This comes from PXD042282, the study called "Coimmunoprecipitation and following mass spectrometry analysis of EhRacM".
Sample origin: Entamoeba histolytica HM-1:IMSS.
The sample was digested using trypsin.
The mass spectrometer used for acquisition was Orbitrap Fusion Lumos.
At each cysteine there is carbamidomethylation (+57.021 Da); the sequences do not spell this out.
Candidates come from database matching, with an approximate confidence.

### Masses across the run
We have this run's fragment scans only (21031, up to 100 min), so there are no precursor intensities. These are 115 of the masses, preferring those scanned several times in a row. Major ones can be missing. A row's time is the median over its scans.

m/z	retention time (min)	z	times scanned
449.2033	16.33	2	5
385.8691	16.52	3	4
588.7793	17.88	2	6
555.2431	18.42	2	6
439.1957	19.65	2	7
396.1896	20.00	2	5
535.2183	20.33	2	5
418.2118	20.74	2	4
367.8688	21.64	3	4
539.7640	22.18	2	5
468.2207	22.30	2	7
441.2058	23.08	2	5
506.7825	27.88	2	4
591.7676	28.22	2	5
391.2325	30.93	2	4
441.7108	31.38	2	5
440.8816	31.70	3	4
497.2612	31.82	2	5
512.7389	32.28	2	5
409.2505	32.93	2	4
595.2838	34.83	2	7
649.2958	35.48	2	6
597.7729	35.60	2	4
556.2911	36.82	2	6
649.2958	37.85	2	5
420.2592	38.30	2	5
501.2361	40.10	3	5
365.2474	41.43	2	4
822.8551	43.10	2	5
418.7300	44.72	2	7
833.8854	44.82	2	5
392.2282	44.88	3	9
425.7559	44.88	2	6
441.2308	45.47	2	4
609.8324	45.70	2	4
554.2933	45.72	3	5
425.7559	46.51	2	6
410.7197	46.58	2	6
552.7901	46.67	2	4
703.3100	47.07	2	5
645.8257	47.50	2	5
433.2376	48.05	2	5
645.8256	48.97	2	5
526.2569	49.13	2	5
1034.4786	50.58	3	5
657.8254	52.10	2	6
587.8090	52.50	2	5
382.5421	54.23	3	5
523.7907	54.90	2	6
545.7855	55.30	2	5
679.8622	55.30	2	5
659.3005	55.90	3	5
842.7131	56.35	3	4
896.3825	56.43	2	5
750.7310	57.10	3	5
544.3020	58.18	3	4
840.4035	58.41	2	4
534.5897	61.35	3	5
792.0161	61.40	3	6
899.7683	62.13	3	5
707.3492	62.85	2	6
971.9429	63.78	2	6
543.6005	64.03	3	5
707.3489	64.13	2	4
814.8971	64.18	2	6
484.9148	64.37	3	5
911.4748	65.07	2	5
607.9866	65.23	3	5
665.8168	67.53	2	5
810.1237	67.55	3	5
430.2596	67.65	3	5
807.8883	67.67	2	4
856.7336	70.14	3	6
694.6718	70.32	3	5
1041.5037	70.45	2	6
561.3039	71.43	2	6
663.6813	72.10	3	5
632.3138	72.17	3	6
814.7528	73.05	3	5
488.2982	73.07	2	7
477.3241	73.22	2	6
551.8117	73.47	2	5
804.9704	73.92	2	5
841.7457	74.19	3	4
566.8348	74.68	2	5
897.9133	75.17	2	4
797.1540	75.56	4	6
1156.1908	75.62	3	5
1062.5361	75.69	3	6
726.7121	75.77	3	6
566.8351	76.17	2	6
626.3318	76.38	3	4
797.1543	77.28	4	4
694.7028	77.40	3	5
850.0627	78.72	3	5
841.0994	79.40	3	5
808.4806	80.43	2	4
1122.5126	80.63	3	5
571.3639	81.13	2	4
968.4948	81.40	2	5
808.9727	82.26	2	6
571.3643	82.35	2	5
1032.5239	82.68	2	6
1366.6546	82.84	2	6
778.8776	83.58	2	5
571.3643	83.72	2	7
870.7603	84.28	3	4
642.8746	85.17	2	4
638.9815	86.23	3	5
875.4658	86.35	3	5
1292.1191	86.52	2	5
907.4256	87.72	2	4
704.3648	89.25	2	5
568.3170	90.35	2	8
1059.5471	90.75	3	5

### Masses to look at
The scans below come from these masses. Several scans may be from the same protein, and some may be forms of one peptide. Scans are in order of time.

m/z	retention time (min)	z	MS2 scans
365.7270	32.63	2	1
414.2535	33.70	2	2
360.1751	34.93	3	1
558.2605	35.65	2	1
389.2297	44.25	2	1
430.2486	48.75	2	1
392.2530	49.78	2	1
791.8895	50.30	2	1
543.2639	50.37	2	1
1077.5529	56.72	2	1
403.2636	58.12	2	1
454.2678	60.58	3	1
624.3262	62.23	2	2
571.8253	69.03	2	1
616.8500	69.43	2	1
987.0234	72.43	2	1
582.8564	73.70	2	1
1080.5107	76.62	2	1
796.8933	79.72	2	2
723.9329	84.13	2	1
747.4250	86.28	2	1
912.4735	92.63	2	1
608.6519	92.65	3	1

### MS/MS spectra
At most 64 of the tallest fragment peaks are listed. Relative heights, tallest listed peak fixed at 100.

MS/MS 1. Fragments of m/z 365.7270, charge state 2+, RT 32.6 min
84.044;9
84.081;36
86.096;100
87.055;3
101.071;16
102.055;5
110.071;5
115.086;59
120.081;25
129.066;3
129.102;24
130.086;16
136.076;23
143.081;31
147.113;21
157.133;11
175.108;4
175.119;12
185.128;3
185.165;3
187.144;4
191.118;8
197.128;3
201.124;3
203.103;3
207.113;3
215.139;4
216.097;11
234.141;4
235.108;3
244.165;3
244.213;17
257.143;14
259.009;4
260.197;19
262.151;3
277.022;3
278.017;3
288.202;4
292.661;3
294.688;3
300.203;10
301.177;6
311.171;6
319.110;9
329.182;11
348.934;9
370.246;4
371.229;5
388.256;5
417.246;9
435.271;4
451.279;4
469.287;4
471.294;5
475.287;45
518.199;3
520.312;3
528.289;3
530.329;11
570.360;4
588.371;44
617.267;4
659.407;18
Ions assigned: 147.113 y1 +K, 260.197 y2 +L, 388.256 y3 +Q, 475.287 y4 +S, 588.371 y5 +L, 294.688 y5++, 659.407 y6 +A, 143.081 b2 +AA, 129.102 y1-H2O, 130.086 y1-NH3, 370.246 y3-H2O, 371.229 y3-NH3, 570.360 y5-H2O, 115.086 a2, 157.133 internal AL-CO, 185.128 internal AL, 201.124 internal LS, 216.097 internal SQ, 311.171 internal LSQ-H2O, 329.182 internal LSQ, 84.044 Imm-Q-NH3, 84.081 Imm-K-NH3, 86.096 Imm-L/I, 101.071 Imm-Q
Ranking:
* AALSQLK (confidence 99%)
Source protein: Rap/Ran GTPase-activating protein, putative (EHI_152690, C4LSV3)

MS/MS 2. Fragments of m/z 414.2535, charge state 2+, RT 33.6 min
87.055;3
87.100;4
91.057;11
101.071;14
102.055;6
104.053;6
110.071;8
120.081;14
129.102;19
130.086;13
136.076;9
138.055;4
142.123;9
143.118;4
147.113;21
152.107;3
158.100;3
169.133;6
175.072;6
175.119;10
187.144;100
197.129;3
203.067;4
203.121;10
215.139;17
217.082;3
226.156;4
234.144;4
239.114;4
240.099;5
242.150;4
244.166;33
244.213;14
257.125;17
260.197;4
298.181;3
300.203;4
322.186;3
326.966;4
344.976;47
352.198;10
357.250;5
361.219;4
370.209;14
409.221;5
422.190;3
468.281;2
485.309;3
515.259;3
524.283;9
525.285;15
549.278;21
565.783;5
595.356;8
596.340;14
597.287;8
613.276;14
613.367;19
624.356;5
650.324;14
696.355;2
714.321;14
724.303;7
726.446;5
Ions assigned: 147.113 y1 +K, 244.166 y2 +P, 357.250 y3 +I, 485.309 y4 +Q, 613.367 y5 +Q, 726.446 y6 +L, 215.139 b2 +TL, 129.102 y1-H2O, 130.086 y1-NH3, 226.156 y2-H2O, 468.281 y4-NH3, 596.340 y5-NH3, 197.129 b2-H2O, 187.144 a2, 370.209 internal LQQ, 101.071 Imm-Q
Ranking:
* TLQQIPK (confidence 99%)
Source protein: Rap/Ran GTPase-activating protein, putative (EHI_152690, C4LSV3)

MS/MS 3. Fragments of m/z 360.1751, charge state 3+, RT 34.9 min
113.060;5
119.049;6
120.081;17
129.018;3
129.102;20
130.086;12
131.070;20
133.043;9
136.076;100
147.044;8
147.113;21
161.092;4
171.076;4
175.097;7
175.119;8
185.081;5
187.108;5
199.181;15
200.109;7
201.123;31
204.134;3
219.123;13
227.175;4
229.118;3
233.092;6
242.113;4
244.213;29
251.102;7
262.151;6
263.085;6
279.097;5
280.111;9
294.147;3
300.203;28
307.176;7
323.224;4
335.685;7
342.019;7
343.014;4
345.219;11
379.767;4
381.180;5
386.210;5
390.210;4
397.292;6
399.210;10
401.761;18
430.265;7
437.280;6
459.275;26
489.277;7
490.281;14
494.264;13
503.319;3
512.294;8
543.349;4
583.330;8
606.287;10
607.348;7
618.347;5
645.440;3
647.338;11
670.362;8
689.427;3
Ions assigned: 175.119 y1 +R, 262.151 y2 +S, 399.210 y3 +H, 200.109 y3++, 512.294 y4 +L, 583.330 y5 +A, 670.362 y6 +S, 335.685 y6++, 386.210 y7++ +T, 133.043 a1, 280.111 a2, 120.081 Imm-F
Ranking:
* CFTSALHSR (confidence 99%)
Source protein: Rap/Ran GTPase-activating protein, putative (EHI_152690, C4LSV3)

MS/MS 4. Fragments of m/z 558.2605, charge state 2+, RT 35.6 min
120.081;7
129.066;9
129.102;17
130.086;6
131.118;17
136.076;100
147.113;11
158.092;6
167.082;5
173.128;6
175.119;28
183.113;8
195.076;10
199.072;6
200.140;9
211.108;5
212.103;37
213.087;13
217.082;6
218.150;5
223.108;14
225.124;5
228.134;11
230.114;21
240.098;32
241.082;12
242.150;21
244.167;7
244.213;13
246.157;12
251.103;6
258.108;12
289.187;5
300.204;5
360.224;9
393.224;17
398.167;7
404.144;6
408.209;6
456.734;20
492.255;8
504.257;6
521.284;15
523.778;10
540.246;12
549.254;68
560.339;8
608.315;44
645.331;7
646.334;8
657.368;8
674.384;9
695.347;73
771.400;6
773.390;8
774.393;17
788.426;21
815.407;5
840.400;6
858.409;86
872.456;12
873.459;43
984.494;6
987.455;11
Ions assigned: 175.119 y1 +R, 246.157 y2 +A, 393.224 y3 +F, 521.284 y4 +Q, 608.315 y5 +S, 695.347 y6 +S, 858.409 y7 +Y, 987.455 y8 +E, 258.108 b2 +QE, 158.092 y1-NH3, 504.257 y4-NH3, 840.400 y7-H2O, 240.098 b2-H2O, 241.082 b2-NH3, 404.144 b3-NH3, 230.114 a2, 549.254 p-H2O++, 223.108 internal YS-CO, 251.103 internal YS, 120.081 Imm-F, 136.076 Imm-Y
Ranking:
* QEYSSQFAR (confidence 99%)
Source protein: Rap/Ran GTPase-activating protein, putative (EHI_152690, C4LSV3)

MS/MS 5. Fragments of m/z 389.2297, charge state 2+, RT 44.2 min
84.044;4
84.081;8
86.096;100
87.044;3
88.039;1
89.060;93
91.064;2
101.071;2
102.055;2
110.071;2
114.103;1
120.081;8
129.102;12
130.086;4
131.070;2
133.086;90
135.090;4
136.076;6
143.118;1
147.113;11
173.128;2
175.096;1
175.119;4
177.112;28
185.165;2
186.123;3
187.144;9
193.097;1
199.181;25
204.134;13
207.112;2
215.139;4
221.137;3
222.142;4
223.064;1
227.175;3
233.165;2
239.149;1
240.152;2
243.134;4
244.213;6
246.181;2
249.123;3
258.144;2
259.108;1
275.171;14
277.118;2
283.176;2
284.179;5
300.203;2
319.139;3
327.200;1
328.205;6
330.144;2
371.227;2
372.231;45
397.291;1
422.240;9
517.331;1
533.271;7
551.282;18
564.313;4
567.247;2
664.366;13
Ions assigned: 147.113 y1 +K, 204.134 y2 +G, 275.171 y3 +A, 422.240 y4 +F, 551.282 y5 +E, 664.366 y6 +I, 227.175 b2 +II, 129.102 y1-H2O, 130.086 y1-NH3, 186.123 y2-H2O, 258.144 y3-NH3, 533.271 y5-H2O, 199.181 a2, 84.044 Imm-E-H2O, 84.081 Imm-K-NH3, 86.096 Imm-L/I, 102.055 Imm-E, 120.081 Imm-F
Ranking:
* IIEFAGK (confidence 99%)
Source protein: Rap/Ran GTPase-activating protein, putative (EHI_152690, C4LSV3)

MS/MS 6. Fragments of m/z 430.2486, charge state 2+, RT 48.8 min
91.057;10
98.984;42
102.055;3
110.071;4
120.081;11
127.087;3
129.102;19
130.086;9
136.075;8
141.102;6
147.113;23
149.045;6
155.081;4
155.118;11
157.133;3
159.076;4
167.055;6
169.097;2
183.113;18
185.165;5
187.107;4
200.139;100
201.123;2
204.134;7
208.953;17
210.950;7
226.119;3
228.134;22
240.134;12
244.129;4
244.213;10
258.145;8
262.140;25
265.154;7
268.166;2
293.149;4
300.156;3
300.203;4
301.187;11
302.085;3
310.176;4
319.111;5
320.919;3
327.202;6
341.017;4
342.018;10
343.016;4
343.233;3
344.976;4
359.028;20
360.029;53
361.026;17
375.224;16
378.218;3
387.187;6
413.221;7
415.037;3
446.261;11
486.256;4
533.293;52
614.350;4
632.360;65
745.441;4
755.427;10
Ions assigned: 147.113 y1 +K, 262.140 y2 +D, 375.224 y3 +L, 446.261 y4 +A, 533.293 y5 +S, 632.360 y6 +V, 745.441 y7 +L, 228.134 b2 +NL, 327.202 b3 +V, 129.102 y1-H2O, 130.086 y1-NH3, 244.129 y2-H2O, 258.145 y5-H2O++, 614.350 y6-H2O, 310.176 b3-NH3, 200.139 a2, 159.076 internal SA, 169.097 internal VS-H2O, 187.107 internal VS, 300.156 internal ALD, 387.187 internal SALD
Ranking:
* NLVSALDK (confidence 99%)
Source protein: Rap/Ran GTPase-activating protein, putative (EHI_152690, C4LSV3)

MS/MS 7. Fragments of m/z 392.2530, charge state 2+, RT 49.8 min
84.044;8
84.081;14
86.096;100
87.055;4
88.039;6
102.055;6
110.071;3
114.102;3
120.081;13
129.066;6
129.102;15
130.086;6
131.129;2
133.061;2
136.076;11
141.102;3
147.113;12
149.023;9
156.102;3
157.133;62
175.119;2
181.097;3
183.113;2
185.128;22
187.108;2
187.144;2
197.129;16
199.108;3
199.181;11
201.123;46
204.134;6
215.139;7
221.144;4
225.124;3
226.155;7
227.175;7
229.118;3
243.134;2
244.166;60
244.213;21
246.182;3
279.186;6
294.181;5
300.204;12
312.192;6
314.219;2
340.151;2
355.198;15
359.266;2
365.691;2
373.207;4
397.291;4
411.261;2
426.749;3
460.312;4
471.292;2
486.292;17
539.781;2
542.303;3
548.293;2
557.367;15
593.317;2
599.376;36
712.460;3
Ions assigned: 147.113 y1 +K, 244.166 y2 +P, 373.207 y3 +E, 486.292 y4 +L, 599.376 y5 +L, 712.460 y6 +L, 185.128 b2 +AL, 129.102 y1-H2O, 130.086 y1-NH3, 226.155 y2-H2O, 355.198 y3-H2O, 157.133 a2, 199.181 internal LL-CO, 215.139 internal LE-CO, 225.124 internal LE-H2O, 227.175 internal LL, 243.134 internal LE, 84.044 Imm-E-H2O, 84.081 Imm-K-NH3, 86.096 Imm-L/I, 102.055 Imm-E
Ranking:
* ALLLEPK (confidence 98%)
Source protein: Rap/Ran GTPase-activating protein, putative (EHI_152690, C4LSV3)

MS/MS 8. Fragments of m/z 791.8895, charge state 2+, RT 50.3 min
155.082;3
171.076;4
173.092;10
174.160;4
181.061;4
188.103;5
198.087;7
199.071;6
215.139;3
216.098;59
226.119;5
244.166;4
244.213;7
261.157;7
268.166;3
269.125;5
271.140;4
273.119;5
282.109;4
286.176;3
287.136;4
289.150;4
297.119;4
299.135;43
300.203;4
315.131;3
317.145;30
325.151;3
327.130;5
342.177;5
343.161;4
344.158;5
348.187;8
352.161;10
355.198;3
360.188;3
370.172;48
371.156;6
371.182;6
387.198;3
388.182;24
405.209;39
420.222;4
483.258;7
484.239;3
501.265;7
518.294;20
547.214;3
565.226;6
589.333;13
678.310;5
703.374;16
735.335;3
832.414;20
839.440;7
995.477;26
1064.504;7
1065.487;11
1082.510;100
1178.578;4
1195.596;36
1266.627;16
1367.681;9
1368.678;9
Ions assigned: 261.157 y2 +NK, 348.187 y3 +S, 405.209 y4 +G, 518.294 y5 +L, 589.333 y6 +A, 703.374 y7 +N, 832.414 y8 +E, 995.477 y9 +Y, 1082.510 y10 +S, 1195.596 y11 +I, 1266.627 y12 +A, 1367.681 y13 +T, 216.098 b2 +TN, 317.145 b3 +T, 388.182 b4 +A, 501.265 b5 +I, 1065.487 b10, 1178.578 b11 +L, 387.198 y4-H2O, 1064.504 y10-H2O, 198.087 b2-H2O, 199.071 b2-NH3, 299.135 b3-H2O, 370.172 b4-H2O, 371.156 b4-NH3, 483.258 b5-H2O, 484.239 b5-NH3, 188.103 a2, 289.150 a3, 360.188 a4, 155.082 internal TA-H2O, 173.092 internal TA, 268.166 internal TAI-H2O, 269.125 internal NTA-H2O, 286.176 internal TAI, 287.136 internal NTA, 297.119 internal ENA-H2O, 315.131 internal ENA, 1368.678 y13 M+1
Ranking:
* TNTAISYENALGSNK (confidence 99%)
Source protein: Rap/Ran GTPase-activating protein, putative (EHI_152690, C4LSV3)

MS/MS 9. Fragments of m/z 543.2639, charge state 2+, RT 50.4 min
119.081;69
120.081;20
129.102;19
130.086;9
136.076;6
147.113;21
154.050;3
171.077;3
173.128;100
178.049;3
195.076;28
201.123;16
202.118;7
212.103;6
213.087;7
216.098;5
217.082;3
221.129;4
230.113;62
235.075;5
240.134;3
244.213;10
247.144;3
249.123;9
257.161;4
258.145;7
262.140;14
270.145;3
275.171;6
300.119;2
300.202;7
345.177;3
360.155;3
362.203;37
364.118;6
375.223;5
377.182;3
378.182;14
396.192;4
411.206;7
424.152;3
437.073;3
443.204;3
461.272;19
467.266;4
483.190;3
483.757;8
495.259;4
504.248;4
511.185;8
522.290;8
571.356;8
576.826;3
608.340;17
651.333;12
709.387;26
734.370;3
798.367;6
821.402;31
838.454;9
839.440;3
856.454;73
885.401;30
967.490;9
Ions assigned: 147.113 y1 +K, 262.140 y2 +D, 375.223 y3 +I, 522.290 y4 +F, 651.333 y5 +E, 798.367 y6 +M(+15.99), 885.401 y7 +S, 443.204 y7++, 201.123 b2 +SL, 129.102 y1-H2O, 130.086 y1-NH3, 734.370 y6-CH4SO, 821.402 y7-CH4SO, 411.206 y7-CH4SO++, 270.145 b3-H2O, 173.128 a2, 364.118 internal SM(+15.99)E, 424.152 internal M(+15.99)EF, 511.185 internal SM(+15.99)EF, 120.081 Imm-F
Ranking:
* SLSM(+15.99)EFIDK (confidence 99%)
Source protein: Rap/Ran GTPase-activating protein, putative (EHI_152690, C4LSV3)
Likely also present: TQFTFVSQK/2 at m/z 543.29, with 230.113 b2, 275.171 y2, 362.203 y3, 377.182 b3, 461.272 y4, 608.340 y5, 709.387 y6, 856.454 y7

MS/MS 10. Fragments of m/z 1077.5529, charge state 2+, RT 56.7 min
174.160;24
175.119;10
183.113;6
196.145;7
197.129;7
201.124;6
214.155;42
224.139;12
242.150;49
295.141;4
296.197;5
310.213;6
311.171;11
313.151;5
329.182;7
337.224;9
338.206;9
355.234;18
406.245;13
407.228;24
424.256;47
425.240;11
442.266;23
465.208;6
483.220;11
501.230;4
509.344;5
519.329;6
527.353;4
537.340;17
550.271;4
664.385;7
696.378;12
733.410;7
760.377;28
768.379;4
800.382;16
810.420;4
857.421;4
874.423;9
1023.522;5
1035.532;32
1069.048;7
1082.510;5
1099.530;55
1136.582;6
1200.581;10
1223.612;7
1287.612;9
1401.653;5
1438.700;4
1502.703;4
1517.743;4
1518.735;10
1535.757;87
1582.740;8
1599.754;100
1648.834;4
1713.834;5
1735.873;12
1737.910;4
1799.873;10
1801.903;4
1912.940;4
Ions assigned: 175.119 y1 +R, 760.377 y6, 874.423 y7 +N, 1099.530 y9 +PQ, 550.271 y9++, 1200.581 y10 +T, 1287.612 y11 +S, 1401.653 y12 +N, 1502.703 y13 +T, 1599.754 y14 +P, 800.382 y14++, 1799.873 y16 +SL, 1912.940 y17 +I, 242.150 b2 +QI, 355.234 b3 +I, 442.266 b4 +S, 696.378 y6-CH4SO, 810.420 y7-CH4SO, 1035.532 y9-CH4SO, 1082.510 y9-NH3, 1136.582 y10-CH4SO, 1223.612 y11-CH4SO, 1438.700 y13-CH4SO, 1535.757 y14-CH4SO, 1582.740 y14-NH3, 768.379 y14-CH4SO++, 1648.834 y15-CH4SO, 1735.873 y16-CH4SO, 224.139 b2-H2O, 337.224 b3-H2O, 338.206 b3-NH3, 424.256 b4-H2O, 425.240 b4-NH3, 537.340 b5-H2O, 214.155 a2, 1069.048 p-NH3++, 183.113 internal IS-H2O, 201.124 internal IS, 295.141 internal PTN-H2O, 313.151 internal PTN, 501.230 internal PTNST
Ranking:
* QIISLPTNSTPQNPNQM(+15.99)VR (confidence 99%)
Source protein: Rap/Ran GTPase-activating protein, putative (EHI_152690, C4LSV3)

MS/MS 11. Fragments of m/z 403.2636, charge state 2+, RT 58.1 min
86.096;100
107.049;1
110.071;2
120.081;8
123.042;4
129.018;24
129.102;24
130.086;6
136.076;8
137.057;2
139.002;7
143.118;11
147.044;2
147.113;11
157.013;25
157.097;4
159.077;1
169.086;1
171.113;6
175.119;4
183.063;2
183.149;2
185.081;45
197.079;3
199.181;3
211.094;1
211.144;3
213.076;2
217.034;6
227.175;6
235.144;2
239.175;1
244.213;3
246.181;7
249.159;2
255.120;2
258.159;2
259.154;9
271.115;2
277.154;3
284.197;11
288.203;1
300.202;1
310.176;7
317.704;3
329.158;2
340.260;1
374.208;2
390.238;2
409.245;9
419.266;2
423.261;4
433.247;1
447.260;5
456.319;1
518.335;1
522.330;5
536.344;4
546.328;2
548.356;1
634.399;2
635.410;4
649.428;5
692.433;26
Ions assigned: 147.113 y1 +K, 246.181 y2 +V, 409.245 y3 +Y, 522.330 y4 +I, 635.410 y5 +L, 692.433 y6 +G, 171.113 b2 +IG, 284.197 b3 +L, 129.102 y1-H2O, 130.086 y1-NH3, 143.118 a2, 199.181 internal LI-CO, 227.175 internal LI, 249.159 internal IY-CO, 277.154 internal IY, 390.238 internal LIY, 447.260 internal GLIY, 86.096 Imm-L/I, 136.076 Imm-Y
Ranking:
* IGLIYVK (confidence 95%)
Source protein: Rap/Ran GTPase-activating protein, putative (EHI_152690, C4LSV3)

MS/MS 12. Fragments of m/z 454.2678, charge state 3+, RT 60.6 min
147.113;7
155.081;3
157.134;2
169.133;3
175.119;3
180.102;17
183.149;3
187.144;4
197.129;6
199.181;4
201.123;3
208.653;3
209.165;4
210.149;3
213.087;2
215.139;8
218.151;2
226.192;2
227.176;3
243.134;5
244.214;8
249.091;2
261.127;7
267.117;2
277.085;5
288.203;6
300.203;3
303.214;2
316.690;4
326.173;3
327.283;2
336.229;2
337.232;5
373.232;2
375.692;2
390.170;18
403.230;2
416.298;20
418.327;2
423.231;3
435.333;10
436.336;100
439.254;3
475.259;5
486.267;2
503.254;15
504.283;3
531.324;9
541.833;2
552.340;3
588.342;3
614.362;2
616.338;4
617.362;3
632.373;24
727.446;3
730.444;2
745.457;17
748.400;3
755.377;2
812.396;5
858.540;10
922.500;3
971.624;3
Ions assigned: 147.113 y1 +K, 303.214 y2 +R, 416.298 y3 +L, 208.653 y3++, 531.324 y4 +D, 632.373 y5 +T, 316.690 y5++, 745.457 y6 +L, 373.232 y6++, 858.540 y7 +I, 971.624 y8 +I, 261.127 b2 +LM(+15.99), 390.170 b3 +E, 503.254 b4 +I, 616.338 b5 +I, 614.362 y5-H2O, 727.446 y6-H2O, 541.833 y9-H2O++, 197.129 b2-CH4SO, 326.173 b3-CH4SO, 439.254 b4-CH4SO, 552.340 b5-CH4SO, 475.259 a4, 588.342 a5, 486.267 internal TDLR
Ranking:
* LM(+15.99)EIILTDLRK (confidence 99%)
Source protein: Rap/Ran GTPase-activating protein, putative (EHI_152690, C4LSV3)

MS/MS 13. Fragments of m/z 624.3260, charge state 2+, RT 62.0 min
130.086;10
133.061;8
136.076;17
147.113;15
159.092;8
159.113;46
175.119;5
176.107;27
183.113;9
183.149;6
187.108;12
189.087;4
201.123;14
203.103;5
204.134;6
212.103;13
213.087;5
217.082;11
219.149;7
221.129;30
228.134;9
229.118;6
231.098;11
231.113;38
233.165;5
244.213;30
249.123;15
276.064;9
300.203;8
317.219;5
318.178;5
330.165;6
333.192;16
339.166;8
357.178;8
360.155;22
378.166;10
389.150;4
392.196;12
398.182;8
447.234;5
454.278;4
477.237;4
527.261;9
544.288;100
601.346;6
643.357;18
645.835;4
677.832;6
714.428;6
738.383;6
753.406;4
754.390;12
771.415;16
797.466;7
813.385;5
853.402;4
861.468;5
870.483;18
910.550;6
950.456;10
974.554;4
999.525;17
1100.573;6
Ions assigned: 147.113 y1 +K, 333.192 y2 +W, 447.234 y3 +N, 544.288 y4 +P, 643.357 y5 +V, 771.415 y6 +Q, 870.483 y7 +V, 999.525 y8 +E, 1100.573 y9 +T, 249.123 b2 +FT, 378.166 b3 +E, 477.237 b4 +V, 130.086 y1-NH3, 527.261 y4-NH3, 754.390 y6-NH3, 231.113 b2-H2O, 360.155 b3-H2O, 221.129 a2, 201.123 internal EV-CO, 203.103 internal TE-CO, 212.103 internal PN, 213.087 internal TE-H2O, 228.134 internal VQ, 229.118 internal EV, 231.098 internal TE, 330.165 internal TEV, 339.166 internal EVQ-H2O, 357.178 internal EVQ, 398.182 internal PNW, 159.092 Imm-W
Ranking:
* FTEVQVPNWK (confidence 99%)
Source protein: Rap/Ran GTPase-activating protein, putative (EHI_152690, C4LSV3)
Likely also present: DCLM(+15.99)IFHGLK/2 at m/z 625.31, with 276.064 b2, 317.219 y3, 389.150 b3, 454.278 y4, 601.346 y5, 714.428 y6, 861.468 y7, 974.554 y8

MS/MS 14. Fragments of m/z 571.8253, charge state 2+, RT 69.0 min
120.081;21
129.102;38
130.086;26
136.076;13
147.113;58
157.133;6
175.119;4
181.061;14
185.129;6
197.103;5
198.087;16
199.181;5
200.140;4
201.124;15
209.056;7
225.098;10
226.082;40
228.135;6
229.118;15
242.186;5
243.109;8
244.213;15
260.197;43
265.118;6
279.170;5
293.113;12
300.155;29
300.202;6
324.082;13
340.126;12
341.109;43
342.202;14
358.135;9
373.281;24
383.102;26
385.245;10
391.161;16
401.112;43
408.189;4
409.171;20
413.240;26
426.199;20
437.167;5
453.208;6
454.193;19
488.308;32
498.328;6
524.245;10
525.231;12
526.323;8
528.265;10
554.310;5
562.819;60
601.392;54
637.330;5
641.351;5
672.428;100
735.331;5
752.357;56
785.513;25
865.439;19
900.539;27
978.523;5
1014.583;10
Ions assigned: 147.113 y1 +K, 260.197 y2 +L, 373.281 y3 +I, 488.308 y4 +D, 601.392 y5 +L, 672.428 y6 +A, 785.513 y7 +L, 900.539 y8 +D, 1014.583 y9 +N, 243.109 b2 +QN, 358.135 b3 +D, 129.102 y1-H2O, 130.086 y1-NH3, 242.186 y2-H2O, 225.098 b2-H2O, 226.082 b2-NH3, 340.126 b3-H2O, 341.109 b3-NH3, 453.208 b4-H2O, 454.193 b4-NH3, 524.245 b5-H2O, 525.231 b5-NH3, 637.330 b6-H2O, 752.357 b7-H2O, 865.439 b8-H2O, 978.523 b9-H2O, 562.819 p-H2O++, 157.133 internal LA-CO, 185.129 internal LA, 201.124 internal DL-CO, 229.118 internal DL, 300.155 internal DLA, 342.202 internal LDI, 413.240 internal DLAL
Ranking:
* QNDLALDILK (confidence 99%)
Source protein: Rap/Ran GTPase-activating protein, putative (EHI_152690, C4LSV3)

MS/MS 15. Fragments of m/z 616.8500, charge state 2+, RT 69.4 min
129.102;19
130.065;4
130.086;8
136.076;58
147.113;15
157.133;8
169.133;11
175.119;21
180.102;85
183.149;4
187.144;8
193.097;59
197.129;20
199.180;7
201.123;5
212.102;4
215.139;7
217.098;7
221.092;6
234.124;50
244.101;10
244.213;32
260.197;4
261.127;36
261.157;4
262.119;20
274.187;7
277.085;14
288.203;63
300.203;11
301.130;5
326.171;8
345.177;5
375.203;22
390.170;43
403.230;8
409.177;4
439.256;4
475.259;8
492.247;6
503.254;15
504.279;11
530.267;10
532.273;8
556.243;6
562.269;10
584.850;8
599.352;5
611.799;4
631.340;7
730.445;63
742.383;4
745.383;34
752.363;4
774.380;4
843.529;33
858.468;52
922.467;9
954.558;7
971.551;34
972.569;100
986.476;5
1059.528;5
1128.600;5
Compared with scan 12, this peptide measures about 128.10 Da lighter. Recurring here: scan 12's b2, b3 and b4. Shifted by that mass: scan 12's y2 to 175.119 (y1 here), y3 to 288.203 (y2 here), y4 to 403.230 (y3 here), y5 to 504.279 (y4 here), y7 to 730.445 (y6 here).
Ions assigned: 175.119 y1 +R, 288.203 y2 +L, 403.230 y3 +D, 504.279 y4 +T, 730.445 y6 +IL, 843.529 y7 +I, 972.569 y8 +E, 261.127 b2 +LM(+15.99), 390.170 b3 +E, 503.254 b4 +I, 599.352 y5-H2O, 954.558 y8-H2O, 197.129 b2-CH4SO, 326.171 b3-CH4SO, 439.256 b4-CH4SO, 475.259 a4, 584.850 p-CH4SO++
Ranking:
* LM(+15.99)EIILTDLR (confidence 99%)
Source protein: Rap/Ran GTPase-activating protein, putative (EHI_152690, C4LSV3)

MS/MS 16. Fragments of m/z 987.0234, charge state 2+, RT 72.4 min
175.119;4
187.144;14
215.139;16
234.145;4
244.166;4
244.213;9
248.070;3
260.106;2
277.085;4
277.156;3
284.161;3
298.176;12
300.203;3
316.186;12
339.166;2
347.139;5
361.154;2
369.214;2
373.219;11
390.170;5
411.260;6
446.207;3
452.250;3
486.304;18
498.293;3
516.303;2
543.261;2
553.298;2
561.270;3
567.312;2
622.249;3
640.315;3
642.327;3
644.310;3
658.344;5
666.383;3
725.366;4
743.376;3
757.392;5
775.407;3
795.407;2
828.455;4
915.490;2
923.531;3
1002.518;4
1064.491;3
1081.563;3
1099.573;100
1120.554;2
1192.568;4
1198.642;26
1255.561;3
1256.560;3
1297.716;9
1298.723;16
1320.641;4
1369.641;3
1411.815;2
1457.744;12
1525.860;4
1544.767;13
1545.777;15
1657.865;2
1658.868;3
Ions assigned: 175.119 y1 +R, 373.219 y3 +PT, 486.304 y4 +I, 658.344 y6 +GD, 828.455 y8 +GL, 915.490 y9 +S, 1002.518 y10 +S, 1099.573 y11 +P, 1198.642 y12 +V, 1297.716 y13 +V, 1457.744 y14 +C, 1544.767 y15 +S, 1657.865 y16 +L, 215.139 b2 +TI, 316.186 b3 +T, 516.303 b5 +LS, 775.407 b7 +CV, 1081.563 y11-H2O, 298.176 b3-H2O, 411.260 b4-H2O, 498.293 b5-H2O, 757.392 b7-H2O, 187.144 a2, 248.070 internal SC, 260.106 internal CV, 284.161 internal VPS, 347.139 internal SCV, 361.154 internal LSC, 446.207 internal SCVV, 1545.777 y15 M+1, 1658.868 y16 M+1
Ranking:
* TITLSCVVPSSGLGDIPTR (confidence 99%)
Source protein: Rap/Ran GTPase-activating protein, putative (EHI_152690, C4LSV3)

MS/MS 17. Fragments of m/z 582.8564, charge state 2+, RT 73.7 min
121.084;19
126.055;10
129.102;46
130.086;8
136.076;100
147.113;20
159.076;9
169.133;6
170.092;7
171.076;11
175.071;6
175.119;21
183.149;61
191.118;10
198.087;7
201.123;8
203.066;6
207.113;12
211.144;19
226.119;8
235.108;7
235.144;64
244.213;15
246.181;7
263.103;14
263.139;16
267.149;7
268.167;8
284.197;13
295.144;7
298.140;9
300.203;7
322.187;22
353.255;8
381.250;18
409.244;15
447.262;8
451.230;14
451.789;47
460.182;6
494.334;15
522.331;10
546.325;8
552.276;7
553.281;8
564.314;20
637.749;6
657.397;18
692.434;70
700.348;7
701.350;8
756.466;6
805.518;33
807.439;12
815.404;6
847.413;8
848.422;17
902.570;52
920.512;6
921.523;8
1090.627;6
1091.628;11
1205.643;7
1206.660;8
Against scan 11, the neutral mass is about 359.19 Da heavier. Shared peaks include scan 11's y1, y2, y3, y4 and y6.
Ions assigned: 147.113 y1 +K, 246.181 y2 +V, 409.244 y3 +Y, 522.331 y4 +I, 692.434 y6 +GL, 805.518 y7 +I, 902.570 y8 +P, 451.789 y8++, 263.139 b2 +VY, 756.466 b7, 129.102 y1-H2O, 130.086 y1-NH3, 235.144 a2, 183.149 internal PI-CO, 211.144 internal PI, 268.167 internal PIG, 284.197 internal IGL, 381.250 internal PIGL, 447.262 internal GLIY, 494.334 internal PIGLI, 657.397 internal PIGLIY, 136.076 Imm-Y
Ranking:
* VYPIGLIYVK (confidence 99%)
Source protein: Rap/Ran GTPase-activating protein, putative (EHI_152690, C4LSV3)
Likely also present: QSFDAFDGNHDGILDKLEFR/4 at m/z 581.78, with 175.119 y1, 322.187 y2, 451.230 y3, 564.314 y4, 807.439 y6, 1090.627 y9

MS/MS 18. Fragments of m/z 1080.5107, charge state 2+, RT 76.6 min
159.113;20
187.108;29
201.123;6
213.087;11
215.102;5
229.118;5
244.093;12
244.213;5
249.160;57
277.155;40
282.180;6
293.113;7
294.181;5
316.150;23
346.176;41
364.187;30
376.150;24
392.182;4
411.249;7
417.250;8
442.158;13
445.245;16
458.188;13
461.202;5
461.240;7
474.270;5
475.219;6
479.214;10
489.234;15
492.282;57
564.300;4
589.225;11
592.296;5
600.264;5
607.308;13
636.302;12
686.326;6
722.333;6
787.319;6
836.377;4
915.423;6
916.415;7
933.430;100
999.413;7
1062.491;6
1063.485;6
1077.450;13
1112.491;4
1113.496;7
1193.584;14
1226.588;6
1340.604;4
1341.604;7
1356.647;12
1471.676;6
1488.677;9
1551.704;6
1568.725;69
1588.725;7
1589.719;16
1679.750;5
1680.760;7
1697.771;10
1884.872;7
Ions assigned: 294.181 y2 +FK, 492.282 y4 +PT, 607.308 y5 +D, 722.333 y6 +D, 836.377 y7 +N, 933.430 y8 +P, 1193.584 y10 +IF, 1356.647 y11 +Y, 1471.676 y12 +D, 1568.725 y13 +P, 1697.771 y14 +E, 277.155 b2 +YI, 364.187 b3 +S, 592.296 b5 +VE, 474.270 y4-H2O, 915.423 y8-H2O, 1062.491 y9-H2O, 1551.704 y13-NH3, 1679.750 y14-H2O, 346.176 b3-H2O, 445.245 b4-H2O, 249.160 a2, 564.300 a5, 159.113 internal SV-CO, 187.108 internal SV, 201.123 internal IS, 213.087 internal PD, 229.118 internal VE, 316.150 internal SVE, 376.150 internal PDY, 392.182 internal DYI, 442.158 internal PNDD, 461.202 internal DPTF, 489.234 internal PDYI, 636.302 internal PDYIF, 1063.485 y9-H2O M+1, 1680.760 y14-H2O M+1
Ranking:
* YISVEPDYIFPNDDPTFK (confidence 99%)
Source protein: Rap/Ran GTPase-activating protein, putative (EHI_152690, C4LSV3)

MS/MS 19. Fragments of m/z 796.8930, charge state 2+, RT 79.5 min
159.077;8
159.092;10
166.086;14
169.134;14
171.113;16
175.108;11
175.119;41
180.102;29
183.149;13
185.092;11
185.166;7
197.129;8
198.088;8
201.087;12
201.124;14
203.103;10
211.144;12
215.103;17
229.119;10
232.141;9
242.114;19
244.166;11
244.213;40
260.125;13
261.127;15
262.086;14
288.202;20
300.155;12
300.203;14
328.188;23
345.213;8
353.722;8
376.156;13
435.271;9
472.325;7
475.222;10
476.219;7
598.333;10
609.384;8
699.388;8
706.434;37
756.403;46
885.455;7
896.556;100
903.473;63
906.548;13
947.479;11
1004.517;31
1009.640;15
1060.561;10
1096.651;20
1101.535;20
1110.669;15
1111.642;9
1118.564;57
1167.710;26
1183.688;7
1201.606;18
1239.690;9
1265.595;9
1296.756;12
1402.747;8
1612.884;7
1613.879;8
Ions assigned: 175.119 y1 +R, 288.202 y2 +L, 435.271 y3 +F, 598.333 y4 +Y, 699.388 y5 +T, 756.403 y6 +G, 903.473 y7 +F, 1004.517 y8 +T, 1118.564 y9 +N, 1265.595 y10 +M(+15.99), 215.103 b2 +VD, 328.188 b3 +L, 475.222 b4 +M(+15.99), 885.455 y7-H2O, 1101.535 y9-NH3, 1201.606 y10-CH4SO, 376.156 internal DLM(+15.99), 476.219 internal LM(+15.99)NT
Ranking:
* VDLM(+15.99)NTFGTYFLR (confidence 99%)
Source protein: Rap/Ran GTPase-activating protein, putative (EHI_152690, C4LSV3)

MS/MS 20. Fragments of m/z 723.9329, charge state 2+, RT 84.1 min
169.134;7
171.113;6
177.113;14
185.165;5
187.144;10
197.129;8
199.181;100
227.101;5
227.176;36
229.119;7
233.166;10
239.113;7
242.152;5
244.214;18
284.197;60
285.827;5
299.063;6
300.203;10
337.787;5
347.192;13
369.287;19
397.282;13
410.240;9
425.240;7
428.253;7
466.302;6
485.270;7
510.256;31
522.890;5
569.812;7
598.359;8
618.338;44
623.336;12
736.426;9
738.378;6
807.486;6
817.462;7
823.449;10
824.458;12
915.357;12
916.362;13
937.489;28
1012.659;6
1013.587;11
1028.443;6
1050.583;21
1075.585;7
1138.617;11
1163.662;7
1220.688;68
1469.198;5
Ions assigned: 347.192 y3 +AEK, 510.256 y4 +Y, 623.336 y5 +I, 736.426 y6 +L, 823.449 y7 +S, 937.489 y8 +N, 1050.583 y9 +L, 1163.662 y10 +L, 1220.688 y11 +G, 227.176 b2 +II, 284.197 b3 +G, 397.282 b4 +L, 807.486 b8-NH3, 199.181 a2, 369.287 a4, 171.113 internal IG, 428.253 internal LLNS
Ranking:
* IIGLLNSLIYAEK (confidence 99%)
Source protein: Rap/Ran GTPase-activating protein, putative (EHI_152690, C4LSV3)

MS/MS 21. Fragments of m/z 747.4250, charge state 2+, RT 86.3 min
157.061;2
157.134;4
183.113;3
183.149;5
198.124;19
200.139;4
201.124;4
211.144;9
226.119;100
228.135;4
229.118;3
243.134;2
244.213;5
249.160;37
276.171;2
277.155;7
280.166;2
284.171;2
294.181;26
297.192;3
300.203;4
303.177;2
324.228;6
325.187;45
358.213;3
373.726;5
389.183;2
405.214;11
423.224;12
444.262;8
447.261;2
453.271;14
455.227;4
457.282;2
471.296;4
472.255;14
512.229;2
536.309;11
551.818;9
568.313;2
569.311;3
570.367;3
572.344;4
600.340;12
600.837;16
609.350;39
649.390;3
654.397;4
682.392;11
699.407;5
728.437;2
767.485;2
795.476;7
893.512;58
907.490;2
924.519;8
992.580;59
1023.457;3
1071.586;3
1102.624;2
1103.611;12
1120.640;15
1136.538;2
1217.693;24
Ions assigned: 294.181 y2 +FK, 423.224 y3 +E, 536.309 y4 +I, 649.390 y5 +L, 373.726 y6++ +P, 893.512 y7 +F, 447.261 y7++, 992.580 y8 +V, 1120.640 y9 +Q, 1217.693 y10 +P, 609.350 y10++, 277.155 b2 +LY, 276.171 y2-H2O, 405.214 y3-H2O, 728.437 y6-H2O, 1102.624 y9-H2O, 1103.611 y9-NH3, 551.818 y9-H2O++, 600.340 y10-H2O++, 600.837 y10-NH3++, 249.160 a2, 183.149 internal PL-CO, 198.124 internal PQ-CO, 200.139 internal QV-CO, 211.144 internal PL, 226.119 internal PQ, 228.135 internal QV, 243.134 internal IE, 324.228 internal PLI, 325.187 internal PQV, 358.213 internal FPL, 389.183 internal YPQ, 453.271 internal PLIE, 457.282 internal VFPL, 471.296 internal FPLI, 472.255 internal PQVF, 569.311 internal PQVFP, 682.392 internal PQVFPL
Ranking:
* LYPQVFPLIEFK (confidence 99%)
Source protein: Rap/Ran GTPase-activating protein, putative (EHI_152690, C4LSV3)

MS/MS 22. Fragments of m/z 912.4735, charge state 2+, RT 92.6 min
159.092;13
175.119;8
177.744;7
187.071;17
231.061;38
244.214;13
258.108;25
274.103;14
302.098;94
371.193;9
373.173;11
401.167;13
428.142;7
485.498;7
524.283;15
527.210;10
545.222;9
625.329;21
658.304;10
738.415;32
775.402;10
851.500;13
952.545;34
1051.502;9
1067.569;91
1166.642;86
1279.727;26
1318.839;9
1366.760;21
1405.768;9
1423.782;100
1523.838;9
Ions assigned: 175.119 y1 +R, 524.283 y4 +SYV, 625.329 y5 +T, 738.415 y6 +I, 851.500 y7 +I, 952.545 y8 +T, 1067.569 y9 +D, 1166.642 y10 +V, 1279.727 y11 +L, 1366.760 y12 +S, 1423.782 y13 +G, 231.061 b2 +DD, 302.098 b3 +A, 401.167 b4 +V, 545.222 b6 +GS, 658.304 b7 +L, 1405.768 y13-H2O, 527.210 b6-H2O, 274.103 a3, 373.173 a4, 187.071 internal DA
Ranking:
* DDAVGSLVDTIITSYVR (confidence 99%)
Source protein: Rap/Ran GTPase-activating protein, putative (EHI_152690, C4LSV3)

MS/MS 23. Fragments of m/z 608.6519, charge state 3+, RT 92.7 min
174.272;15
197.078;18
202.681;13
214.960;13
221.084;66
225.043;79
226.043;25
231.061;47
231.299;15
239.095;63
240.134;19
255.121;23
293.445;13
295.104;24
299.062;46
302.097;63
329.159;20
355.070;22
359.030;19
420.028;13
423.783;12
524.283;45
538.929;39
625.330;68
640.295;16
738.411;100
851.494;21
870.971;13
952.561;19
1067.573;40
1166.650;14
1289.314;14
Same neutral mass as scan 22, at another charge and at about the same time. Recurring here: scan 22's b3, y4, y5, y6, y7, y8, y9 and y10.
Ions assigned: 524.283 y4, 625.330 y5 +T, 738.411 y6 +I, 851.494 y7 +I, 952.561 y8 +T, 1067.573 y9 +D, 1166.650 y10 +V, 231.061 b2 +DD, 302.097 b3 +A, 640.295 b7-H2O
Ranking:
* DDAVGSLVDTIITSYVR (confidence 99%)
Source protein: Rap/Ran GTPase-activating protein, putative (EHI_152690, C4LSV3)

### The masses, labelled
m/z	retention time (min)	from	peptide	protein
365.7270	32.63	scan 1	AALSQLK	Rap/Ran GTPase-activating protein, putative (C4LSV3)
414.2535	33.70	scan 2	TLQQIPK	Rap/Ran GTPase-activating protein, putative (C4LSV3)
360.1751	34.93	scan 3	CFTSALHSR	Rap/Ran GTPase-activating protein, putative (C4LSV3)
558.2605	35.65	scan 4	QEYSSQFAR	Rap/Ran GTPase-activating protein, putative (C4LSV3)
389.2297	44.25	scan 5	IIEFAGK	Rap/Ran GTPase-activating protein, putative (C4LSV3)
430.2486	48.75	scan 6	NLVSALDK	Rap/Ran GTPase-activating protein, putative (C4LSV3)
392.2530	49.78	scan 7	ALLLEPK	Rap/Ran GTPase-activating protein, putative (C4LSV3)
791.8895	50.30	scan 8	TNTAISYENALGSNK	Rap/Ran GTPase-activating protein, putative (C4LSV3)
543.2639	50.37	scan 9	SLSM(+15.99)EFIDK	Rap/Ran GTPase-activating protein, putative (C4LSV3)
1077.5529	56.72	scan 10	QIISLPTNSTPQNPNQM(+15.99)VR	Rap/Ran GTPase-activating protein, putative (C4LSV3)
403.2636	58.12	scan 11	IGLIYVK	Rap/Ran GTPase-activating protein, putative (C4LSV3)
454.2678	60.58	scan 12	LM(+15.99)EIILTDLRK	Rap/Ran GTPase-activating protein, putative (C4LSV3)
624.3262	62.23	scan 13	FTEVQVPNWK	Rap/Ran GTPase-activating protein, putative (C4LSV3)
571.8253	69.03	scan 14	QNDLALDILK	Rap/Ran GTPase-activating protein, putative (C4LSV3)
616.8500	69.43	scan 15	LM(+15.99)EIILTDLR	Rap/Ran GTPase-activating protein, putative (C4LSV3)
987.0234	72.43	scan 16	TITLSCVVPSSGLGDIPTR	Rap/Ran GTPase-activating protein, putative (C4LSV3)
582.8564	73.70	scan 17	VYPIGLIYVK	Rap/Ran GTPase-activating protein, putative (C4LSV3)
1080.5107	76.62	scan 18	YISVEPDYIFPNDDPTFK	Rap/Ran GTPase-activating protein, putative (C4LSV3)
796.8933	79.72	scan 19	VDLM(+15.99)NTFGTYFLR	Rap/Ran GTPase-activating protein, putative (C4LSV3)
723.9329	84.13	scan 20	IIGLLNSLIYAEK	Rap/Ran GTPase-activating protein, putative (C4LSV3)
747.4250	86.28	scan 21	LYPQVFPLIEFK	Rap/Ran GTPase-activating protein, putative (C4LSV3)
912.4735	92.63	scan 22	DDAVGSLVDTIITSYVR	Rap/Ran GTPase-activating protein, putative (C4LSV3)
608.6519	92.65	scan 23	DDAVGSLVDTIITSYVR	Rap/Ran GTPase-activating protein, putative (C4LSV3)

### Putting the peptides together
- Scans 1, 2, 3, 4, 5, 6, 7, 8, 9, 10, 11, 12, 13, 14, 15, 16, 17, 18, 19, 20, 21, 22 and 23: 22 peptides of Rap/Ran GTPase-activating protein, putative (EHI_152690, C4LSV3). These scans cover residues 21-27, 82-95, 140-148, 187-195, 227-256, 309-323, 350-358, 394-410, 448-484, 537-549, 644-668, 715-724, 898-907, 979-985, 1039-1046 and 1052-1061 of its 1283 residues.